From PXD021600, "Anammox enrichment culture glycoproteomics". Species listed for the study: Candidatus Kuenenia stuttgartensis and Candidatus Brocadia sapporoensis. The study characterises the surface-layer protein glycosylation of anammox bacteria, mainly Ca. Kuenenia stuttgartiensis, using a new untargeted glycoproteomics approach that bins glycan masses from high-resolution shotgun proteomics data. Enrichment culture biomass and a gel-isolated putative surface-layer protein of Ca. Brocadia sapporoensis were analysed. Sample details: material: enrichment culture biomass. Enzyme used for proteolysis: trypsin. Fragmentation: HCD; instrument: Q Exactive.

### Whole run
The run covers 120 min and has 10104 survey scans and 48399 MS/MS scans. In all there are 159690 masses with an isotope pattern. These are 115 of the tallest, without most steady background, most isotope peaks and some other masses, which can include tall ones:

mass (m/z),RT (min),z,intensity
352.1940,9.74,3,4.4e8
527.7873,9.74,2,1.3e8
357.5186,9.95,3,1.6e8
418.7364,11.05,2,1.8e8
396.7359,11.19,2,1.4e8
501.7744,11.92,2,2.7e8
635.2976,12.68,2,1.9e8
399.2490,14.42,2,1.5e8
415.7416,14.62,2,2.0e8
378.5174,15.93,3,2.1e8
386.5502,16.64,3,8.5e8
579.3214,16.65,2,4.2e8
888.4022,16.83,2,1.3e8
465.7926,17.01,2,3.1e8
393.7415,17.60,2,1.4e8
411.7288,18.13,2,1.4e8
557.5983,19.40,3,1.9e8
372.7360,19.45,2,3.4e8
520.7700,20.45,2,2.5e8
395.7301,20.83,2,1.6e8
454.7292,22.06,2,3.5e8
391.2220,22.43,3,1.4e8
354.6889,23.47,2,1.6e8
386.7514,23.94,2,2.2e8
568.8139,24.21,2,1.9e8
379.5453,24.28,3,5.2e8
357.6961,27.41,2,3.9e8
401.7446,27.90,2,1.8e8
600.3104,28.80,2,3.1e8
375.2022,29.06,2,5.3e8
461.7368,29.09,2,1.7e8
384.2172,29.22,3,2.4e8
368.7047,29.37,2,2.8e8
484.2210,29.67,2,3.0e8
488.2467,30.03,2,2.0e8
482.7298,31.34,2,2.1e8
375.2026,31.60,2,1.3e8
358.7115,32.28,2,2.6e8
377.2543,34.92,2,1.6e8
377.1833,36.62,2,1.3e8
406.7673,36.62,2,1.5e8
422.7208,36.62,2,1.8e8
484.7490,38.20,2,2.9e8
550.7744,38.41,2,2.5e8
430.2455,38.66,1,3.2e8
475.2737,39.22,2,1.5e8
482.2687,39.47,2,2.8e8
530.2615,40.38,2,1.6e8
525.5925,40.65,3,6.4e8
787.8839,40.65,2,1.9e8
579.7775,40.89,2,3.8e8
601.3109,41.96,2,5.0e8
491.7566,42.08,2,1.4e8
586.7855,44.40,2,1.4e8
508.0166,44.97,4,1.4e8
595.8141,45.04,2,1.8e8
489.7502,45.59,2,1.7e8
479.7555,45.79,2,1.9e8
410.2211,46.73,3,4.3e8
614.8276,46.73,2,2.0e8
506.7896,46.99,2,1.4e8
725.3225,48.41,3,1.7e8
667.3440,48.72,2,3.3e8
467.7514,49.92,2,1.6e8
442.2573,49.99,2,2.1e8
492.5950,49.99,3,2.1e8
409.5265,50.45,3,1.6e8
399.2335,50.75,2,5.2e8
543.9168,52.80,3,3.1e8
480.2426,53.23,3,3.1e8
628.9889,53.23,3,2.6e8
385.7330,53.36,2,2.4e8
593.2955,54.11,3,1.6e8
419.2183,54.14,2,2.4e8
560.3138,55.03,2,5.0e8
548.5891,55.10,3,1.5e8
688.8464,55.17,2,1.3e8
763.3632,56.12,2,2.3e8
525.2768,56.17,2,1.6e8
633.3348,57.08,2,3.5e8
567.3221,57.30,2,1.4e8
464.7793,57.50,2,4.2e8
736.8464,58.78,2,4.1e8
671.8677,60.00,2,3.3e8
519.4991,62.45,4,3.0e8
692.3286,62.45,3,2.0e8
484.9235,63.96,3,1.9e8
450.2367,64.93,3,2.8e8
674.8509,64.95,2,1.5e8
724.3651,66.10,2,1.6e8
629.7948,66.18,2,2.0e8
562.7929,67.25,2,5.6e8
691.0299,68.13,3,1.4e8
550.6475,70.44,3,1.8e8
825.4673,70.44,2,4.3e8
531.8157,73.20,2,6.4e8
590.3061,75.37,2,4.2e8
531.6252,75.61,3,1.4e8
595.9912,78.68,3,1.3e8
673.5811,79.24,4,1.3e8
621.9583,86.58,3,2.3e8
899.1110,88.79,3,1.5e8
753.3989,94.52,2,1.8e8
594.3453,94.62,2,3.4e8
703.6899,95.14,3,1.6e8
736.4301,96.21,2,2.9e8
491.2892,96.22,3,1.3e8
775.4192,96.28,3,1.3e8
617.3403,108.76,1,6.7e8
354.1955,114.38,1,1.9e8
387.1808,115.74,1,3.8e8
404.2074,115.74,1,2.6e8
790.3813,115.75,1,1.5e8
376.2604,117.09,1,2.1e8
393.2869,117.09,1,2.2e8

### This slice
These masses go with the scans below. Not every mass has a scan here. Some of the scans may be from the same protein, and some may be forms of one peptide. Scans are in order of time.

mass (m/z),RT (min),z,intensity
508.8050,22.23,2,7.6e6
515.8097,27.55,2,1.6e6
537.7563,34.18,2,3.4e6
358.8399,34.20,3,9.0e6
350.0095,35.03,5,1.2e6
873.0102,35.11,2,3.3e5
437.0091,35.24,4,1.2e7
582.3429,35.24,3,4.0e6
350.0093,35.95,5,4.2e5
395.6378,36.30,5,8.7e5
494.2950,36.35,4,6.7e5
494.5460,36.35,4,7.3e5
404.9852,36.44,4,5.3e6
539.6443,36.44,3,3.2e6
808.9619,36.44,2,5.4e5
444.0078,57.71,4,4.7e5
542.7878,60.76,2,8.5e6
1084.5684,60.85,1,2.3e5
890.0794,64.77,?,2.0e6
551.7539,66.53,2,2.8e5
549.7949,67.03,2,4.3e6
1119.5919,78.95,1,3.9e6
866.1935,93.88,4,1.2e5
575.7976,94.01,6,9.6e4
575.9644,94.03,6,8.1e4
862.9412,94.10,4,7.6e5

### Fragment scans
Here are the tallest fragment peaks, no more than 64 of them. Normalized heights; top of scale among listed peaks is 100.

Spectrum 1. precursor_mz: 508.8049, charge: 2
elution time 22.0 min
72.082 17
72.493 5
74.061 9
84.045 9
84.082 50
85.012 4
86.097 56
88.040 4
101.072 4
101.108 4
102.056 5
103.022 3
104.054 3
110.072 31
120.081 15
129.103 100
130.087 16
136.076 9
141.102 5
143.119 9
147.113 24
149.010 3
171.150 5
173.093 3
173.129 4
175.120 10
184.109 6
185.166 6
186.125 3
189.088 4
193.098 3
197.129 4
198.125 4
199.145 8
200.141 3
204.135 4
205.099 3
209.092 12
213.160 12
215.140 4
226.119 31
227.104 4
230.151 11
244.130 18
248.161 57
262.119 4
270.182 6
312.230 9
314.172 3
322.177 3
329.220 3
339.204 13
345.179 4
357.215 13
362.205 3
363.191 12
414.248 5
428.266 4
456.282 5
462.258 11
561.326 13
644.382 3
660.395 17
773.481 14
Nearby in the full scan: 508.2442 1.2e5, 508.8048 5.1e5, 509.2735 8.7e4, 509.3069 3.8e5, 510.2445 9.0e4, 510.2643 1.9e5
Labelled peaks:
Imm-V: 72.08
Imm-T: 74.06
Imm-K-NH3: 84.08
Imm-L/I: 86.10
a1: 88.04
Imm-K: 101.11
y1-H2O: 129.10
y1-NH3: 130.09
y1: 147.11
VV-CO internal: 171.15
LV-CO internal: 185.17
VV internal: 199.15
LV internal: 213.16
b2-H2O: 226.12
b2-NH3: 227.10
y2-H2O: 230.15
b2: 244.13
y2: 248.16
LVV internal: 312.23
VVD internal: 314.17
a3: 329.22
b3-H2O: 339.20
y3-H2O: 345.18
b3: 357.22
y3: 363.19
b4: 456.28
y4: 462.26
y5: 561.33
y6: 660.40
y7: 773.48
Shortlist: {"DKLVVVDTK": "99%"}

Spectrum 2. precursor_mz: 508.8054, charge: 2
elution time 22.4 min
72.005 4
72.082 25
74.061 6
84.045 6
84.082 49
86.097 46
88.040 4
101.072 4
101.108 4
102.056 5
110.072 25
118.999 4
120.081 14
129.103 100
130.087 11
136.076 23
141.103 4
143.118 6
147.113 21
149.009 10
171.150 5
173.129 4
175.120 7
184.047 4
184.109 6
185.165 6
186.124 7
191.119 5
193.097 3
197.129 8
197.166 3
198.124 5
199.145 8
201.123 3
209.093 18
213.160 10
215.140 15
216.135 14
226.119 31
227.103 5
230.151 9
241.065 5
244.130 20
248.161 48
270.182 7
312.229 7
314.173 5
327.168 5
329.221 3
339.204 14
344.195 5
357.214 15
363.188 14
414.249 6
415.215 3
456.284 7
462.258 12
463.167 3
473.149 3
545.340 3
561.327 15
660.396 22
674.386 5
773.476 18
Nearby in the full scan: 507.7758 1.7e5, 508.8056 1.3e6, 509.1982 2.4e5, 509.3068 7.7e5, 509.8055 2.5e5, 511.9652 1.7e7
The same precursor as scan 1 and at about the same time. The peaks in common include scan 1's b4, y1, y2, y3, y4, y5, y6 and y7.
Labelled peaks:
Imm-V: 72.08
Imm-T: 74.06
Imm-K-NH3: 84.08
Imm-L/I: 86.10
a1: 88.04
Imm-K: 101.11
y1-H2O: 129.10
y1-NH3: 130.09
y1: 147.11
VV-CO internal: 171.15
LV-CO internal: 185.17
VV internal: 199.15
LV internal: 213.16
a2: 216.14
b2-H2O: 226.12
b2-NH3: 227.10
y2-H2O: 230.15
b2: 244.13
y2: 248.16
LVV internal: 312.23
VVD internal: 314.17
a3: 329.22
b3-H2O: 339.20
b3: 357.21
y3: 363.19
b4: 456.28
y4: 462.26
y5: 561.33
y6: 660.40
y7: 773.48
Shortlist: {"DKLVVVDTK": "99%"}

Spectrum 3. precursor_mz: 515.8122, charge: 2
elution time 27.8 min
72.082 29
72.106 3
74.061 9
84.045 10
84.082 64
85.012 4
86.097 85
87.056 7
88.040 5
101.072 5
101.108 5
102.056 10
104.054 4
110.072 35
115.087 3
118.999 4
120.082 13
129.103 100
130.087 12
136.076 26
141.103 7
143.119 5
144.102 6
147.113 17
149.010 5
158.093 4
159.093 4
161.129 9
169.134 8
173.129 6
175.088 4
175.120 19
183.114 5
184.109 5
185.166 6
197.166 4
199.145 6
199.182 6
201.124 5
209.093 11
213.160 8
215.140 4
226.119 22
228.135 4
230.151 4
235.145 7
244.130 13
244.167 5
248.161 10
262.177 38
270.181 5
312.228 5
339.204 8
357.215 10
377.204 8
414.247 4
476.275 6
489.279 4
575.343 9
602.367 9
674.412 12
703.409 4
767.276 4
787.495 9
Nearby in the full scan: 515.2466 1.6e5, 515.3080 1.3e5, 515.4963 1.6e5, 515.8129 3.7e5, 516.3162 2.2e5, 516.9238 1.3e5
Labelled peaks: no assignments
Shortlist: none found

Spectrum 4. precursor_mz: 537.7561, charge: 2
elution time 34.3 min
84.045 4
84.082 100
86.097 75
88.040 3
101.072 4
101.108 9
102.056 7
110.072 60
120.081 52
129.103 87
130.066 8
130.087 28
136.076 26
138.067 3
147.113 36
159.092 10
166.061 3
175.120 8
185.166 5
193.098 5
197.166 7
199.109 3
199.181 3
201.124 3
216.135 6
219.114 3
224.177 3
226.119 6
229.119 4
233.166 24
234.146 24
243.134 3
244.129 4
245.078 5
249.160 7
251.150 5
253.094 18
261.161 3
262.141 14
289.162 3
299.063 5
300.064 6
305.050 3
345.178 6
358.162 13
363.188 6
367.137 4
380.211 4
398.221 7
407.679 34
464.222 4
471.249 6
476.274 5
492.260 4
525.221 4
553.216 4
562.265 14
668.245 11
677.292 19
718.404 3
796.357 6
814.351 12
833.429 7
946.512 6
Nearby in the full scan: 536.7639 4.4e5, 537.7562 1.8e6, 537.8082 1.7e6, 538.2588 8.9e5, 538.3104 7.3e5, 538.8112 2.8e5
Labelled peaks:
Imm-K-NH3: 84.08
Imm-L/I: 86.10
Imm-D: 88.04
Imm-K: 101.11
Imm-H: 110.07
Imm-F: 120.08
y1-H2O: 129.10
y1-NH3: 130.09
y1: 147.11
Imm-W: 159.09
a2: 233.17
y2-H2O: 244.13
LH internal: 251.15
HD internal: 253.09
b2: 261.16
y2: 262.14
HDGG internal: 367.14
b3-H2O: 380.21
b3: 398.22
y7(2+): 407.68
y8(2+): 464.22
y5: 562.27
y6: 677.29
y7: 814.35
Shortlist: {"FLHDGGWDK": "99%"}
Apparently also in the isolation window: KLDELLESK (2+), giving y2 234.15, y3 363.19, y4 476.27, y6 718.40, y7 833.43, y8 946.51

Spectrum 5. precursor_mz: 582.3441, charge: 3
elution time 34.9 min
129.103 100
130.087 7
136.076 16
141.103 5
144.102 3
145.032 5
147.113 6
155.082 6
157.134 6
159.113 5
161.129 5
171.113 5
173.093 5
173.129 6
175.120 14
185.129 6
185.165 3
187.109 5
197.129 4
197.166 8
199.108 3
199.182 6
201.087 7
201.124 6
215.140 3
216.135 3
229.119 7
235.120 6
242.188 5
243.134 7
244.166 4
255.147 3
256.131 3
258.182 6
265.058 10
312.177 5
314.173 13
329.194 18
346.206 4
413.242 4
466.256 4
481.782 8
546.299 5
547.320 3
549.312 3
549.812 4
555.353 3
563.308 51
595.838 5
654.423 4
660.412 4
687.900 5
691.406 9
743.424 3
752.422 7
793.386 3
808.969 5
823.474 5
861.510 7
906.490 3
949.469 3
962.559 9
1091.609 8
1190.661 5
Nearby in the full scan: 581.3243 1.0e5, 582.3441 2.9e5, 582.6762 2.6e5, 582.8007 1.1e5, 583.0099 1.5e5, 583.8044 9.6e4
Labelled peaks:
y1: 175.12
b2: 242.19
LEA internal: 314.17
y3: 329.19
y6(2+): 346.21
EAIV internal: 413.24
y4: 466.26
y9(2+): 481.78
y10(2+): 546.30
b5: 555.35
y5: 563.31
y11(2+): 595.84
b6: 654.42
y13(2+): 687.90
y6: 691.41
y14-H2O(2+): 743.42
y14(2+): 752.42
y15(2+): 808.97
y8: 861.51
y9: 962.56
y10: 1091.61
y11: 1190.66
Shortlist: {"KLEAIVETGIKPHPGR": "99%"}

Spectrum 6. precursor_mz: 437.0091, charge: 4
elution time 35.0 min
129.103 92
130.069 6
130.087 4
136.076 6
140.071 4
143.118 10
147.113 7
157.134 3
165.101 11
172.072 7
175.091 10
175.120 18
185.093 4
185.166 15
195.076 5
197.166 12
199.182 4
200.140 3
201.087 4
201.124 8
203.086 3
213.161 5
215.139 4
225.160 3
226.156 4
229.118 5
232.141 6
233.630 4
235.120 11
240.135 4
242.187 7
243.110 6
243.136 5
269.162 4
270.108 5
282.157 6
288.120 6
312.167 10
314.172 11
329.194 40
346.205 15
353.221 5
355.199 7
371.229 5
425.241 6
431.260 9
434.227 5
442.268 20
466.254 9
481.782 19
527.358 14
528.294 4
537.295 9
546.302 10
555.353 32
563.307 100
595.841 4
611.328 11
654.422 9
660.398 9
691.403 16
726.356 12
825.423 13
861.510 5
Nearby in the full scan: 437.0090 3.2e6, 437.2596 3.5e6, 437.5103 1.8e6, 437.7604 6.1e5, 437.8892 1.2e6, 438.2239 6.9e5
The same neutral mass as scan 5, at another charge and at about the same time. Shared peaks include scan 5's y4, y5, y6, y6(2+), y8, y9(2+), y10(2+) and y11(2+).
Labelled peaks:
y3(2+): 165.10
y1: 175.12
IV-CO internal: 185.17
EA internal: 201.09
VE-CO internal: 201.12
IV internal: 213.16
LE-CO internal: 215.14
b2-NH3: 225.16
KP internal: 226.16
VE internal: 229.12
y2: 232.14
y4(2+): 233.63
PH internal: 235.12
b2: 242.19
LE internal: 243.14
ETG-H2O internal: 270.11
y5(2+): 282.16
ETG internal: 288.12
y3-NH3: 312.17
LEA internal: 314.17
y3: 329.19
y6(2+): 346.21
b3-H2O: 353.22
b3: 371.23
b4-NH3: 425.24
y8(2+): 431.26
b4: 442.27
y4: 466.25
y9(2+): 481.78
a5: 527.36
y10-H2O(2+): 537.30
y10(2+): 546.30
b5: 555.35
y5: 563.31
y11(2+): 595.84
b6: 654.42
y6: 691.40
y8: 861.51
Shortlist: {"KLEAIVETGIKPHPGR": "99%"}

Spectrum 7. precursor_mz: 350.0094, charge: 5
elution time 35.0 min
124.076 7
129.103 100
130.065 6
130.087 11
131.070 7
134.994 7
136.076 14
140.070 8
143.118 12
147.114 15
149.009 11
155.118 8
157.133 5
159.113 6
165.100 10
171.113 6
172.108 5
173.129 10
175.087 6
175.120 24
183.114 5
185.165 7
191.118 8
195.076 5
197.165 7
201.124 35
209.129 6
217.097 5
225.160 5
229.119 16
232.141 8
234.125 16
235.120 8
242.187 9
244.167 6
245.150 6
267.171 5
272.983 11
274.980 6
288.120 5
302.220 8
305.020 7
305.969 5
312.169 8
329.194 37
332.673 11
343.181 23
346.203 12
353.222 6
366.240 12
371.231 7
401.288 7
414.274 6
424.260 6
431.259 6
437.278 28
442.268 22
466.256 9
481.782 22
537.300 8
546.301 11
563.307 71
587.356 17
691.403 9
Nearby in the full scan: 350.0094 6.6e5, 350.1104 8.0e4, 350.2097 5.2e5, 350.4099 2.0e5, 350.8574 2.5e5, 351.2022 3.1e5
Labelled peaks:
y3(2+): 165.10
y1: 175.12
b2-NH3: 225.16
y2: 232.14
b2: 242.19
ETG internal: 288.12
y3-NH3: 312.17
y3: 329.19
y6(2+): 346.20
b3-H2O: 353.22
b3: 371.23
a4: 414.27
b4-H2O: 424.26
y8(2+): 431.26
b4: 442.27
y4: 466.26
y9(2+): 481.78
y10-H2O(2+): 537.30
y10(2+): 546.30
y5: 563.31
y6: 691.40
Shortlist: {"KLEAIVETGIKPHPGR picked at isotope +1": "99%"}

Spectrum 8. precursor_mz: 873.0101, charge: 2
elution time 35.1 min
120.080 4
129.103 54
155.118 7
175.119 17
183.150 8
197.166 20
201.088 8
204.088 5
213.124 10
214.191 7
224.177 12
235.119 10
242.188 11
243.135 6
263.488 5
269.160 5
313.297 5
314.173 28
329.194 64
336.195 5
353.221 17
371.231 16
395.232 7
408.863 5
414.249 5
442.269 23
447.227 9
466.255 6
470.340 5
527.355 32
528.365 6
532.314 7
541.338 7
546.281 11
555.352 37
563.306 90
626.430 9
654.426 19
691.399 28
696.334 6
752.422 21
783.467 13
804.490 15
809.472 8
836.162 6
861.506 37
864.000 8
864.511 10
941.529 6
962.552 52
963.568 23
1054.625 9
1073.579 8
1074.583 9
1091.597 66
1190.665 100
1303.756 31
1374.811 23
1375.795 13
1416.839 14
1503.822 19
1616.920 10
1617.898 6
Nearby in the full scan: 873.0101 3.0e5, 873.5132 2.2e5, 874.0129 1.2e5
Same neutral mass as scan 6, at another charge and at about the same time. Recurring here: that scan's b5, b6, y1, y3, y4, y5, y6 and y8.
Labelled peaks:
y1: 175.12
EA internal: 201.09
a2: 214.19
b2-H2O: 224.18
PH internal: 235.12
b2: 242.19
LE internal: 243.14
LEA internal: 314.17
y3: 329.19
b3-H2O: 353.22
b3: 371.23
b4: 442.27
y4: 466.26
a5: 527.36
y5-NH3: 546.28
b5: 555.35
y5: 563.31
a6: 626.43
b6: 654.43
y6: 691.40
y14(2+): 752.42
b7: 783.47
y7: 804.49
y8: 861.51
precursor-H2O(2+): 864.00
precursor-NH3(2+): 864.51
b9: 941.53
y9: 962.55
b10: 1054.63
y10-H2O: 1073.58
y10-NH3: 1074.58
y10: 1091.60
y11: 1190.67
y12: 1303.76
y13: 1374.81
b13: 1416.84
y14: 1503.82
y15: 1616.92
Shortlist: {"KLEAIVETGIKPHPGR": "99%"}

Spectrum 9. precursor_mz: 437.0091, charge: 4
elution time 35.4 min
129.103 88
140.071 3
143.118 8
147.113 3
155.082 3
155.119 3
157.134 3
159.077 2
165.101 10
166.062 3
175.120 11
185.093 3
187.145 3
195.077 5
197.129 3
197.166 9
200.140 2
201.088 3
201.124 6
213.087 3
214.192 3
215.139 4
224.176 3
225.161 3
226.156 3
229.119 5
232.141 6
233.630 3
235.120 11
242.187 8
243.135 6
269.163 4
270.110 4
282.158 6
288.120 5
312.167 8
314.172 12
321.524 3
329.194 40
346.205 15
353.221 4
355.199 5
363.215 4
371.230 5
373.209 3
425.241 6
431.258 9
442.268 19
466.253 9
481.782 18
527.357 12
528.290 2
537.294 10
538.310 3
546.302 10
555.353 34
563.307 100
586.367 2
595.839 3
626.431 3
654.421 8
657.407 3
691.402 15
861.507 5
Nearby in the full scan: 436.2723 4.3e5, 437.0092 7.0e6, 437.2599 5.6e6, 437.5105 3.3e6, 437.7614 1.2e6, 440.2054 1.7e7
The same precursor as scan 6 and at about the same time. Shared peaks include that scan's y5(2+), y6, y6(2+), y8, y8(2+), y9(2+), y10(2+) and y11(2+).
Labelled peaks:
PG internal: 155.08
TG internal: 159.08
y3(2+): 165.10
y1: 175.12
EA internal: 201.09
VE-CO internal: 201.12
a2: 214.19
LE-CO internal: 215.14
b2-H2O: 224.18
b2-NH3: 225.16
KP internal: 226.16
VE internal: 229.12
y2: 232.14
y4(2+): 233.63
PH internal: 235.12
b2: 242.19
LE internal: 243.14
ETG-H2O internal: 270.11
y5(2+): 282.16
ETG internal: 288.12
y3-NH3: 312.17
LEA internal: 314.17
y9(3+): 321.52
y3: 329.19
y6(2+): 346.21
b3-H2O: 353.22
KPH internal: 363.22
b3: 371.23
b4-NH3: 425.24
y8(2+): 431.26
b4: 442.27
y4: 466.25
y9(2+): 481.78
a5: 527.36
y10-H2O(2+): 537.29
y10(2+): 546.30
b5: 555.35
y5: 563.31
y11(2+): 595.84
a6: 626.43
b6: 654.42
y6: 691.40
y8: 861.51
Shortlist: {"KLEAIVETGIKPHPGR": "99%"}

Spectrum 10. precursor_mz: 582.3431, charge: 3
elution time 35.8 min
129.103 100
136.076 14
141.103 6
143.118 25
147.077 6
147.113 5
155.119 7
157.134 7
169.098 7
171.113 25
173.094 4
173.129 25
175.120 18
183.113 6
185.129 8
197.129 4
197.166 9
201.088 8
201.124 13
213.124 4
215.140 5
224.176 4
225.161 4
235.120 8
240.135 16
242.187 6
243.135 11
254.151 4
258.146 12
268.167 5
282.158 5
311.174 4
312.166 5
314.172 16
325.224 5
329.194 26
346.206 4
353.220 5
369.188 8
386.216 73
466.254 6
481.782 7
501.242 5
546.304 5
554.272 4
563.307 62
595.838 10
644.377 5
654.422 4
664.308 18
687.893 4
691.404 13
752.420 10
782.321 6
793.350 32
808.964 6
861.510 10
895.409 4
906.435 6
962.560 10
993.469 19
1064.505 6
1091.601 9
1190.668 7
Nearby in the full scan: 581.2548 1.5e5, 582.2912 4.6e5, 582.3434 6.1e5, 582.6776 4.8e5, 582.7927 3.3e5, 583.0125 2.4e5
Same neutral mass as scan 6, at another charge. Shared peaks include that scan's y5, y5(2+), y6, y6(2+), y8, y9(2+), y10(2+) and y11(2+).
Labelled peaks:
y1: 175.12
b4-NH3(2+): 213.12
b2-H2O: 224.18
b2-NH3: 225.16
b2: 242.19
y5(2+): 282.16
y3-NH3: 312.17
LEA internal: 314.17
y3: 329.19
y6(2+): 346.21
b3-H2O: 353.22
y4: 466.25
y9(2+): 481.78
y10(2+): 546.30
y5: 563.31
y11(2+): 595.84
b6: 654.42
y13(2+): 687.89
y6: 691.40
y14(2+): 752.42
y15(2+): 808.96
y8: 861.51
y9: 962.56
y10: 1091.60
y11: 1190.67
Shortlist: {"KLEAIVETGIKPHPGR": "99%"}
Apparently also in the isolation window: VASIEYDPNR (2+), giving b2 171.11, b3 258.15, y3 386.22, y4 501.24, y5 664.31, y6 793.35, y7 906.44, y8 993.47, y9 1064.51

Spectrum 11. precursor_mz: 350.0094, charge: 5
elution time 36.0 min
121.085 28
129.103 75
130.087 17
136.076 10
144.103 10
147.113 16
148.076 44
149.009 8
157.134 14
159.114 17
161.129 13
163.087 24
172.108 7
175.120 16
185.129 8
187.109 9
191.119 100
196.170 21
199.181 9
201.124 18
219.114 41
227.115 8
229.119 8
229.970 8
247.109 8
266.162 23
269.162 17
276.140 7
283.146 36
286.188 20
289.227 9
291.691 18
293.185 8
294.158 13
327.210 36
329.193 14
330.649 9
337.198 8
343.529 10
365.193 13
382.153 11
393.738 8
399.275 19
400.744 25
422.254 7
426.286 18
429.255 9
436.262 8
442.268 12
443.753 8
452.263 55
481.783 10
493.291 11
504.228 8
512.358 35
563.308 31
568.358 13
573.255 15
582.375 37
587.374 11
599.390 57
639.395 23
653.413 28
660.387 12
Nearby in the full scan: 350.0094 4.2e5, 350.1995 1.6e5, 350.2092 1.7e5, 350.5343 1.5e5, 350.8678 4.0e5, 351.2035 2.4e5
Labelled peaks:
y1: 175.12
y3: 329.19
b4: 442.27
y9(2+): 481.78
y5: 563.31
Shortlist: {"KLEAIVETGIKPHPGR picked at isotope +1": "40%"}

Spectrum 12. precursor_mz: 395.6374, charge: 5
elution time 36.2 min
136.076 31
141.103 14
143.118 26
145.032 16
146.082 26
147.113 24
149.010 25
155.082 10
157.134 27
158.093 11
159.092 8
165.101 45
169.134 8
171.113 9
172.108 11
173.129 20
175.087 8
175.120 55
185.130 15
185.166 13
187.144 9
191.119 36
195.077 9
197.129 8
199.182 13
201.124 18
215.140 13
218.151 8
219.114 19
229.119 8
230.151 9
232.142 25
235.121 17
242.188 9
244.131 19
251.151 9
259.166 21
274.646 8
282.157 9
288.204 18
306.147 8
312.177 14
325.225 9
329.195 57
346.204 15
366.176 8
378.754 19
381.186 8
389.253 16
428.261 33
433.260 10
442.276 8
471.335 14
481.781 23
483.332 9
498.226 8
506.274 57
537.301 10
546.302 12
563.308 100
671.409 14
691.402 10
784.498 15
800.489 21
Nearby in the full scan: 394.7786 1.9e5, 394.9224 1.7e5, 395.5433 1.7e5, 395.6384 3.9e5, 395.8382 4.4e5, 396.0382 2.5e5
Against scan 5, the neutral mass is about 229.14 Da heavier. Recurring here: that scan's y1, y3, y5, y6, y6(2+), y9(2+) and y10(2+). Moved by the same mass: scan 5's b2 to 471.34 (b4 here), b5 to 784.50 (b7 here).
Labelled peaks:
y1-NH3: 158.09
y3(2+): 165.10
b3-NH3(2+): 171.11
y1: 175.12
b2: 230.15
y2: 232.14
y5(2+): 282.16
y3: 329.20
y6(2+): 346.20
b4: 471.34
y9(2+): 481.78
y10-H2O(2+): 537.30
y10(2+): 546.30
y5: 563.31
b6: 671.41
y6: 691.40
b7: 784.50
Shortlist: {"TKKLEAIVETGIKPHPGR": "99%"}

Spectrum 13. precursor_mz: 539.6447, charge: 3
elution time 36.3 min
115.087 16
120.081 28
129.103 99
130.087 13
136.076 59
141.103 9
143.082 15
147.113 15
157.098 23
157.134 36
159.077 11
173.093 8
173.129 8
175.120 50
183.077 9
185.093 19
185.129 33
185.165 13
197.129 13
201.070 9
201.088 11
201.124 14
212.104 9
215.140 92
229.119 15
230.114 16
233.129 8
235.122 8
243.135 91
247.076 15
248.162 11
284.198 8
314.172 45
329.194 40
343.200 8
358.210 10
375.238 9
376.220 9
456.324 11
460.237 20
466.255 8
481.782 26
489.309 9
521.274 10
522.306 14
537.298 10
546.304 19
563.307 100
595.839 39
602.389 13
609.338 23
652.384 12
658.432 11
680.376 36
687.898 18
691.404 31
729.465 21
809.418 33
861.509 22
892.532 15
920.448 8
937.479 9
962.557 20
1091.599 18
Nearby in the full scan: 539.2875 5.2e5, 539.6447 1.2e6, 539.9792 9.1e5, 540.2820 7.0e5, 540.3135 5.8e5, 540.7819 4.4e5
Against scan 8, the neutral mass is about 128.09 Da lighter. Recurring here: scan 8's y1, y3, y4, y5, y6, y8, y9 and y10. Moved by the same mass: scan 8's b3 to 243.14 (b2 here), b4 to 314.17 (b3 here).
Labelled peaks:
AI-CO internal: 157.13
TG internal: 159.08
EA-CO internal: 173.09
y1: 175.12
EA-H2O internal: 183.08
AI internal: 185.13
EA internal: 201.09
VE-CO internal: 201.12
a2: 215.14
VE internal: 229.12
PH internal: 235.12
b2: 243.14
AIV internal: 284.20
b3: 314.17
y3: 329.19
y4: 466.26
y9(2+): 481.78
y10-H2O(2+): 537.30
y10(2+): 546.30
y5: 563.31
y11(2+): 595.84
y12(2+): 652.38
y13(2+): 687.90
y6: 691.40
y8: 861.51
y9: 962.56
y10: 1091.60
Shortlist: {"LEAIVETGIKPHPGR": "99%"}

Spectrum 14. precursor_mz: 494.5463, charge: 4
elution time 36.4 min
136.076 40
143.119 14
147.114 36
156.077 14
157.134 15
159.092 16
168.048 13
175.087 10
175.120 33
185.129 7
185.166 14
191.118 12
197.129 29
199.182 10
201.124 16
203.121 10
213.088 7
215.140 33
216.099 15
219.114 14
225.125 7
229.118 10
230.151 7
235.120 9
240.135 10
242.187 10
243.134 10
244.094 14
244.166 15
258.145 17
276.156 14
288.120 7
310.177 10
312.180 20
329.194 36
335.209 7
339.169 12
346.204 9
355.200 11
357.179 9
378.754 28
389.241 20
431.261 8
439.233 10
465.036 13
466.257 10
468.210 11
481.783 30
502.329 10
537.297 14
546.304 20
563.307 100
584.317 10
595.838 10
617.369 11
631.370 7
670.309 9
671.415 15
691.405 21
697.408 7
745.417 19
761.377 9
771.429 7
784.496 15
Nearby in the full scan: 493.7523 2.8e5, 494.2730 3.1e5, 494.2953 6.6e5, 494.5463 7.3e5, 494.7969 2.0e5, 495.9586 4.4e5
Labelled peaks:
y1: 175.12
b2: 230.15
ETG internal: 288.12
y3: 329.19
y6(2+): 346.20
y8(2+): 431.26
y4: 466.26
y9(2+): 481.78
y10-H2O(2+): 537.30
y10(2+): 546.30
y5: 563.31
y11(2+): 595.84
b6: 671.42
y6: 691.41
b7: 784.50
Shortlist: {"TKKLEAIVETGIKPHPGR picked at isotope +1": "99%"}

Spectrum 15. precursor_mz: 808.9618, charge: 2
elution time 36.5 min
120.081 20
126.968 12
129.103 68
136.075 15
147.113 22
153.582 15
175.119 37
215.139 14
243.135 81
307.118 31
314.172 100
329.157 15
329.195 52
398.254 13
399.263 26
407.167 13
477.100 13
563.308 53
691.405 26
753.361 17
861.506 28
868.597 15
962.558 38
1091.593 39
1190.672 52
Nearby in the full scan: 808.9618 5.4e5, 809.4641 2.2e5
Same neutral mass as scan 13, in a different charge state and at about the same time. Shared peaks include scan 13's b3, y1, y3, y5, y6, y8, y9 and y10.
Labelled peaks:
y1: 175.12
a2: 215.14
b2: 243.14
b3: 314.17
y3: 329.20
y5: 563.31
y6: 691.41
y8: 861.51
y9: 962.56
y10: 1091.59
y11: 1190.67
Shortlist: {"LEAIVETGIKPHPGR": "99%"}

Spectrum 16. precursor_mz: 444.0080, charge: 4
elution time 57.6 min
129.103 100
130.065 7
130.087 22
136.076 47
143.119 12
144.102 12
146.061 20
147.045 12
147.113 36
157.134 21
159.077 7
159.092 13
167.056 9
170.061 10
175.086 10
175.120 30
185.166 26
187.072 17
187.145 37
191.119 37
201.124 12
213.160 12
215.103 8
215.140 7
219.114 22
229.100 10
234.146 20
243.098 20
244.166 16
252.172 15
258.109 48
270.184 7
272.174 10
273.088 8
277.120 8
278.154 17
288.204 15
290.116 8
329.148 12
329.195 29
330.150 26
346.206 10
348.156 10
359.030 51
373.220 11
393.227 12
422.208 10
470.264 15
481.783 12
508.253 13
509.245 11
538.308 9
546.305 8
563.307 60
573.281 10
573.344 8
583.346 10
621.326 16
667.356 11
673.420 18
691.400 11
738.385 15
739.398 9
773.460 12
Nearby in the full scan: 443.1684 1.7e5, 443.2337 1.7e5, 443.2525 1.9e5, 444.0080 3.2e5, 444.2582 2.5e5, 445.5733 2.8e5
Labelled peaks:
a1: 129.10
y1: 175.12
b2-H2O: 252.17
b2: 270.18
y3: 329.20
y6(2+): 346.21
b4: 470.26
y9(2+): 481.78
y10(2+): 546.31
y5: 563.31
b5: 583.35
y6: 691.40
Shortlist: {"K[Formyl]LEAIVETGIKPHPGR": "50%", "[Formyl]-KLEAIVETGIKPHPGR": "15%"}

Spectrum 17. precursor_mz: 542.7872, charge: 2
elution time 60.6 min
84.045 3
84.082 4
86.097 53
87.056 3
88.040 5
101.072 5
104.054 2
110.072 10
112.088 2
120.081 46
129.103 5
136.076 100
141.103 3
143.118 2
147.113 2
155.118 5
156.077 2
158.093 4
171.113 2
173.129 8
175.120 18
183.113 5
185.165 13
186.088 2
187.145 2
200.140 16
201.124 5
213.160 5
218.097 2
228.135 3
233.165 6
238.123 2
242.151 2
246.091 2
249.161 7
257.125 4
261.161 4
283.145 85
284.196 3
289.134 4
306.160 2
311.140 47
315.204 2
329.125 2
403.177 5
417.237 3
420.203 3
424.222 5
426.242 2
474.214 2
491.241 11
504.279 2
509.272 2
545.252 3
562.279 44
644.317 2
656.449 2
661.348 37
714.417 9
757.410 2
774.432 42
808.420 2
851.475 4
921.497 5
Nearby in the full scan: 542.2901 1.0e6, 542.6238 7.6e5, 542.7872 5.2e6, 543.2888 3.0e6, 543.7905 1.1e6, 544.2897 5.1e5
Labelled peaks:
Imm-L/I: 86.10
Imm-N: 87.06
Imm-M: 104.05
Imm-R-NH3: 112.09
Imm-F: 120.08
Imm-Y: 136.08
VA-CO internal: 143.12
y1-NH3: 158.09
VA internal: 171.11
y1: 175.12
LV-CO internal: 185.17
AN internal: 186.09
LV internal: 213.16
NM-CO internal: 218.10
FL-CO internal: 233.17
VAA internal: 242.15
NM internal: 246.09
AAN internal: 257.13
FL internal: 261.16
a2: 283.15
LVA internal: 284.20
y2-NH3: 289.13
y2: 306.16
b2: 311.14
y3-NH3: 403.18
y3: 420.20
b3: 424.22
y4-NH3: 474.21
y4: 491.24
y5-NH3: 545.25
y5: 562.28
y6-NH3: 644.32
y6: 661.35
y7-NH3: 757.41
y7: 774.43
y8: 921.50
Shortlist: {"YFLVAANMR": "99%"}

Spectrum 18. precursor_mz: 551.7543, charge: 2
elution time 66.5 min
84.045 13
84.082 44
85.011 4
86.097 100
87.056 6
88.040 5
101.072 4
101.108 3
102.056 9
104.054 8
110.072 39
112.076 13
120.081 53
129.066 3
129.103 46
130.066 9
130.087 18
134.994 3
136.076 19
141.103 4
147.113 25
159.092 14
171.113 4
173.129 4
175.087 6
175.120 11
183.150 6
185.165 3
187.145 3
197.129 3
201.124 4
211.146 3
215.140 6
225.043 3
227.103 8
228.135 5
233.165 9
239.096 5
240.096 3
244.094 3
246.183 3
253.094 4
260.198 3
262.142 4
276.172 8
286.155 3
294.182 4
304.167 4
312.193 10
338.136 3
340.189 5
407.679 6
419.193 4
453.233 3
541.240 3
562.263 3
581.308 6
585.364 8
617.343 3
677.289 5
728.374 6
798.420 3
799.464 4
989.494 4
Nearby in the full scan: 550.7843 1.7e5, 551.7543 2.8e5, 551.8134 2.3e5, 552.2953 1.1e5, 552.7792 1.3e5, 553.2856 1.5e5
Compared with scan 4, this peptide measures about 28.00 Da heavier. Recurring here: that scan's y1, y2, y5, y6 and y7(2+).
Labelled peaks:
Imm-K-NH3: 84.08
Imm-L/I: 86.10
Imm-D: 88.04
Imm-K: 101.11
Imm-H: 110.07
Imm-F: 120.08
y1-H2O: 129.10
y1-NH3: 130.09
y1: 147.11
Imm-W: 159.09
HD internal: 253.09
y2: 262.14
y7(2+): 407.68
b4: 541.24
y5: 562.26
y6: 677.29
Shortlist: {"[Formyl]-FLHDGGWDK": "60%"}

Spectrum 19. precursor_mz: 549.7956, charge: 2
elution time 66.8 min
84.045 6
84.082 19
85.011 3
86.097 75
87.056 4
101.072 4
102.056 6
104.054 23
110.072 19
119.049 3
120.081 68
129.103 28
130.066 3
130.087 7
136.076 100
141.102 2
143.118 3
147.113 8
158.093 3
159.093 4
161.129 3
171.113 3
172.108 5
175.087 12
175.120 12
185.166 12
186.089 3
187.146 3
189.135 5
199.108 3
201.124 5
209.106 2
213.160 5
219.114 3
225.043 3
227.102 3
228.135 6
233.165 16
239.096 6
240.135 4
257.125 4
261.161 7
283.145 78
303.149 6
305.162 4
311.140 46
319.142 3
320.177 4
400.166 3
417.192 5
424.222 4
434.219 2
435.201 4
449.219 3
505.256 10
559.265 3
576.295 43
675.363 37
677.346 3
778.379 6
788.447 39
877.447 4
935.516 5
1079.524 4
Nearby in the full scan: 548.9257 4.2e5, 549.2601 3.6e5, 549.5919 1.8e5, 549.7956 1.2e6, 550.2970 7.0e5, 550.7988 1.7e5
Relative to scan 17, this peptide measures about 14.02 Da heavier. Shared peaks include that scan's b2 and b3. Moved by the same mass: scan 17's y1 to 189.14, y2 to 320.18, y3 to 434.22, y4 to 505.26, y5 to 576.30.
Labelled peaks:
Imm-L/I: 86.10
Imm-N: 87.06
Imm-M: 104.05
Imm-F: 120.08
Imm-Y: 136.08
VA-CO internal: 143.12
AN-CO internal: 158.09
VA internal: 171.11
y1-NH3: 172.11
LV-CO internal: 185.17
AN internal: 186.09
y1: 189.14
LV internal: 213.16
FL-CO internal: 233.17
AAN internal: 257.13
FL internal: 261.16
a2: 283.15
y2-NH3: 303.15
b2: 311.14
y2: 320.18
y3-NH3: 417.19
b3: 424.22
y3: 434.22
y4: 505.26
y5-NH3: 559.27
y5: 576.30
y6: 675.36
y7: 788.45
y8: 935.52
Shortlist: {"YFLVAANMR[Methyl]": "90%"}

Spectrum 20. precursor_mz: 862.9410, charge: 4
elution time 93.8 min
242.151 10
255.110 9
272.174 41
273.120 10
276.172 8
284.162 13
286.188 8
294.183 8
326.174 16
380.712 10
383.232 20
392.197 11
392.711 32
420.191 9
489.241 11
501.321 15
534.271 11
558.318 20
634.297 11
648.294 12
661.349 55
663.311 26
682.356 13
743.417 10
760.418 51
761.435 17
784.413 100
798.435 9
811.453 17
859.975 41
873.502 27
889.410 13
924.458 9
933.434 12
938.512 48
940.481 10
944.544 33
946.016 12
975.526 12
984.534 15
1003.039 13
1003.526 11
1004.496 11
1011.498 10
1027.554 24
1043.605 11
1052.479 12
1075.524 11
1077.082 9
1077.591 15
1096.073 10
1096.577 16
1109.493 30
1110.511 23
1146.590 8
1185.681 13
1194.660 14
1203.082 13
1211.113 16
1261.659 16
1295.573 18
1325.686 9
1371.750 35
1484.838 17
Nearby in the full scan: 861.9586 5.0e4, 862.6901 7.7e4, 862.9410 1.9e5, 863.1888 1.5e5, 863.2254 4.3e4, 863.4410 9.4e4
Labelled peaks:
AAV internal: 242.15
b3-H2O: 255.11
y2: 272.17
b3: 273.12
FK internal: 276.17
y6(2+): 380.71
a4: 392.20
b4: 420.19
y4: 501.32
PHLGE internal: 534.27
b11(2+): 648.29
y5: 661.35
b6: 663.31
y6: 760.42
y15(2+): 811.45
y16(2+): 859.98
y7: 873.50
b8: 889.41
y8: 944.54
y18(2+): 946.02
y19(2+): 1027.55
y9: 1043.61
b9: 1052.48
y20(2+): 1077.08
y20(2+) iso1: 1077.59
b10: 1109.49
y11: 1185.68
b22(2+): 1203.08
b11: 1295.57
y13: 1371.75
y14: 1484.84
Shortlist: {"GTNFKDPEYGWVYATPHLGEAAVALVC[Carbamidomethyl]TKPR picked at isotope +1": "99%"}

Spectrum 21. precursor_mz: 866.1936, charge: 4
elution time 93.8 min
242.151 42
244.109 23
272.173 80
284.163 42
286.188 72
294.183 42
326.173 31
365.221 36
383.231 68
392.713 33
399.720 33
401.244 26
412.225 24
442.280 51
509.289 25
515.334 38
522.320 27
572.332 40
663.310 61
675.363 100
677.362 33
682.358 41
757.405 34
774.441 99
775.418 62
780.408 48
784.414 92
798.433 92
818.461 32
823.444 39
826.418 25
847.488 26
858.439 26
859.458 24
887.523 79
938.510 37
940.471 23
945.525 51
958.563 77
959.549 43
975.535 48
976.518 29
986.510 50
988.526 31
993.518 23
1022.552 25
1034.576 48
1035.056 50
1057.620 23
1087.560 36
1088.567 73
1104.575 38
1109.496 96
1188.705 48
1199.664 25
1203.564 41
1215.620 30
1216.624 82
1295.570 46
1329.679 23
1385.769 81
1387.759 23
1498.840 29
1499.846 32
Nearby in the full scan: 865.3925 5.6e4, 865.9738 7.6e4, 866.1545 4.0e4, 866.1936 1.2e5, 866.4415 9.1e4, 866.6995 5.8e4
Labelled peaks:
AAV internal: 242.15
y2: 272.17
y4: 515.33
b6: 663.31
y5: 675.36
y6-NH3: 757.41
y6: 774.44
y15(2+): 818.46
y23(3+): 858.44
y7: 887.52
y8: 958.56
y19(2+): 1034.58
y9: 1057.62
b10: 1109.50
b11: 1295.57
y13: 1385.77
y14: 1498.84
y14 iso1: 1499.85
Shortlist: {"GTNFKDPEYGWVYATPHLGEAAVALVC[Carbamidomethyl]TK[Methyl]PR": "25%", "GTNFKDPEYGWVYATPHLGEAAVALVC[Carbamidomethyl]TKPR[Methyl]": "15%"}

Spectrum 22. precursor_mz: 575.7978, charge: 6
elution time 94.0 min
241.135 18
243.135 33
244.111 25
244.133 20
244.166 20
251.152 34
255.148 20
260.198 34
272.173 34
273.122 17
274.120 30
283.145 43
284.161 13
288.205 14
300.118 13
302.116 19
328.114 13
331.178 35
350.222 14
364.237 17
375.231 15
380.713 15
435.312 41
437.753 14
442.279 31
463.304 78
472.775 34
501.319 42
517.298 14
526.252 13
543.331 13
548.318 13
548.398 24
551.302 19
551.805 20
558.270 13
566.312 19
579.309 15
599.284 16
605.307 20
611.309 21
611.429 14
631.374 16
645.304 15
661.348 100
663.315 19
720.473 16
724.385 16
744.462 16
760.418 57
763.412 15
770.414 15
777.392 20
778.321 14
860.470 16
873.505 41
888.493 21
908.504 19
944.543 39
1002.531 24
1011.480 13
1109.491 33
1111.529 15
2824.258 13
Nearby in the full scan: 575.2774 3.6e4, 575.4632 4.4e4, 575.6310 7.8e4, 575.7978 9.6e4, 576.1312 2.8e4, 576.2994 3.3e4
Labelled peaks:
y2-NH3: 255.15
y2: 272.17
b3: 273.12
y5(2+): 331.18
y6(2+): 380.71
y8(2+): 472.78
y4: 501.32
PHLGEA internal: 605.31
b6-H2O: 645.30
y5: 661.35
b6: 663.32
y6: 760.42
y7: 873.51
y8: 944.54
b10: 1109.49
Shortlist: {"GTNFKDPEYGWVYATPHLGEAAVALVC[Carbamidomethyl]TKPR picked at isotope +2": "90%"}

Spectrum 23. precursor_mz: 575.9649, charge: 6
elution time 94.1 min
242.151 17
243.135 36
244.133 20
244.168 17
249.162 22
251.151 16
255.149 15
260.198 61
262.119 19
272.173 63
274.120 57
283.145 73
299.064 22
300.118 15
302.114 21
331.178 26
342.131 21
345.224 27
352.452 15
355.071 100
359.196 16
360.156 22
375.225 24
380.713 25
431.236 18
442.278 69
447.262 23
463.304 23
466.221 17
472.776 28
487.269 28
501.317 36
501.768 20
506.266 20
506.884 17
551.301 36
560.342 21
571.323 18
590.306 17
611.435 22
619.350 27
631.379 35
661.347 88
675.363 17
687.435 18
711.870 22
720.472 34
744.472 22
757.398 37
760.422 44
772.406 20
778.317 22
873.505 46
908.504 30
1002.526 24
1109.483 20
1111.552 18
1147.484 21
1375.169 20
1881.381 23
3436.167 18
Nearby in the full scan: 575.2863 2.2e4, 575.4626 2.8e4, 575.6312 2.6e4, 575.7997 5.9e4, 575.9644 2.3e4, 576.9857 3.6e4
Labelled peaks:
AAV internal: 242.15
y2-NH3: 255.15
y2: 272.17
y5(2+): 331.18
DPE internal: 342.13
y6(2+): 380.71
y8(2+): 472.78
y4: 501.32
y5: 661.35
y6: 760.42
y7: 873.51
b10: 1109.48
Shortlist: {"GTNFKDPEYGWVYATPHLGEAAVALVC[Carbamidomethyl]TKPR picked at isotope +3": "60%"}

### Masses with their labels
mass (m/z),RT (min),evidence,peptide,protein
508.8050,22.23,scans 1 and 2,DKLVVVDTK,nirS
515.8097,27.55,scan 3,unknown,-
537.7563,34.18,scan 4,FLHDGGWDK,nirS
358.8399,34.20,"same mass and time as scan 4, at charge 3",FLHDGGWDK,nirS
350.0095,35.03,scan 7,KLEAIVETGIKPHPGR picked at isotope +1,nirS
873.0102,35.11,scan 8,KLEAIVETGIKPHPGR,nirS
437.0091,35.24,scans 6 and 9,KLEAIVETGIKPHPGR,nirS
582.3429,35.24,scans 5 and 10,KLEAIVETGIKPHPGR,nirS
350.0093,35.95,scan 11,KLEAIVETGIKPHPGR picked at isotope +1 (only a guess),"nirS, if the peptide is right"
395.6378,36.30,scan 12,TKKLEAIVETGIKPHPGR,nirS
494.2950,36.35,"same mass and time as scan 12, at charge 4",TKKLEAIVETGIKPHPGR,nirS
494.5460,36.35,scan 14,TKKLEAIVETGIKPHPGR picked at isotope +1,nirS
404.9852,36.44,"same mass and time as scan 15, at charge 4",LEAIVETGIKPHPGR,nirS
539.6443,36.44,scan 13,LEAIVETGIKPHPGR,nirS
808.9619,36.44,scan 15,LEAIVETGIKPHPGR,nirS
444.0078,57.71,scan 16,K[Formyl]LEAIVETGIKPHPGR (only a guess),"nirS, if the peptide is right"
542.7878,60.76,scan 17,YFLVAANMR,nirS
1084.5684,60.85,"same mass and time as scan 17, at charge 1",YFLVAANMR,nirS
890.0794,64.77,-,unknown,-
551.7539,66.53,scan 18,[Formyl]-FLHDGGWDK (uncertain),"nirS, if the peptide is right"
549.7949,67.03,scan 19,YFLVAANMR[Methyl],nirS
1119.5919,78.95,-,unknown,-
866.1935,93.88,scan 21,GTNFKDPEYGWVYATPHLGEAAVALVC[Carbamidomethyl]TK[Methyl]PR (only a guess),"nirS, if the peptide is right"
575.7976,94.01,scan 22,GTNFKDPEYGWVYATPHLGEAAVALVC[Carbamidomethyl]TKPR picked at isotope +2,nirS
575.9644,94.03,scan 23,GTNFKDPEYGWVYATPHLGEAAVALVC[Carbamidomethyl]TKPR picked at isotope +3 (uncertain),"nirS, if the peptide is right"
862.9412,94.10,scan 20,GTNFKDPEYGWVYATPHLGEAAVALVC[Carbamidomethyl]TKPR picked at isotope +1,nirS

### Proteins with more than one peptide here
- Scans 1, 2, 4, 5, 6, 7, 8, 9, 10, 12, 13, 14, 15, 17, 19, 20 and 22: 7 peptides of Strongly similar to cd1 nitrite reductase NirS (nirS, Q1Q4F5, Kuenenia stuttgartiensis). These scans cover residues 412-420 and 424-490 of its 621 residues. Scans 11, 16, 18, 21 and 23 may belong here too.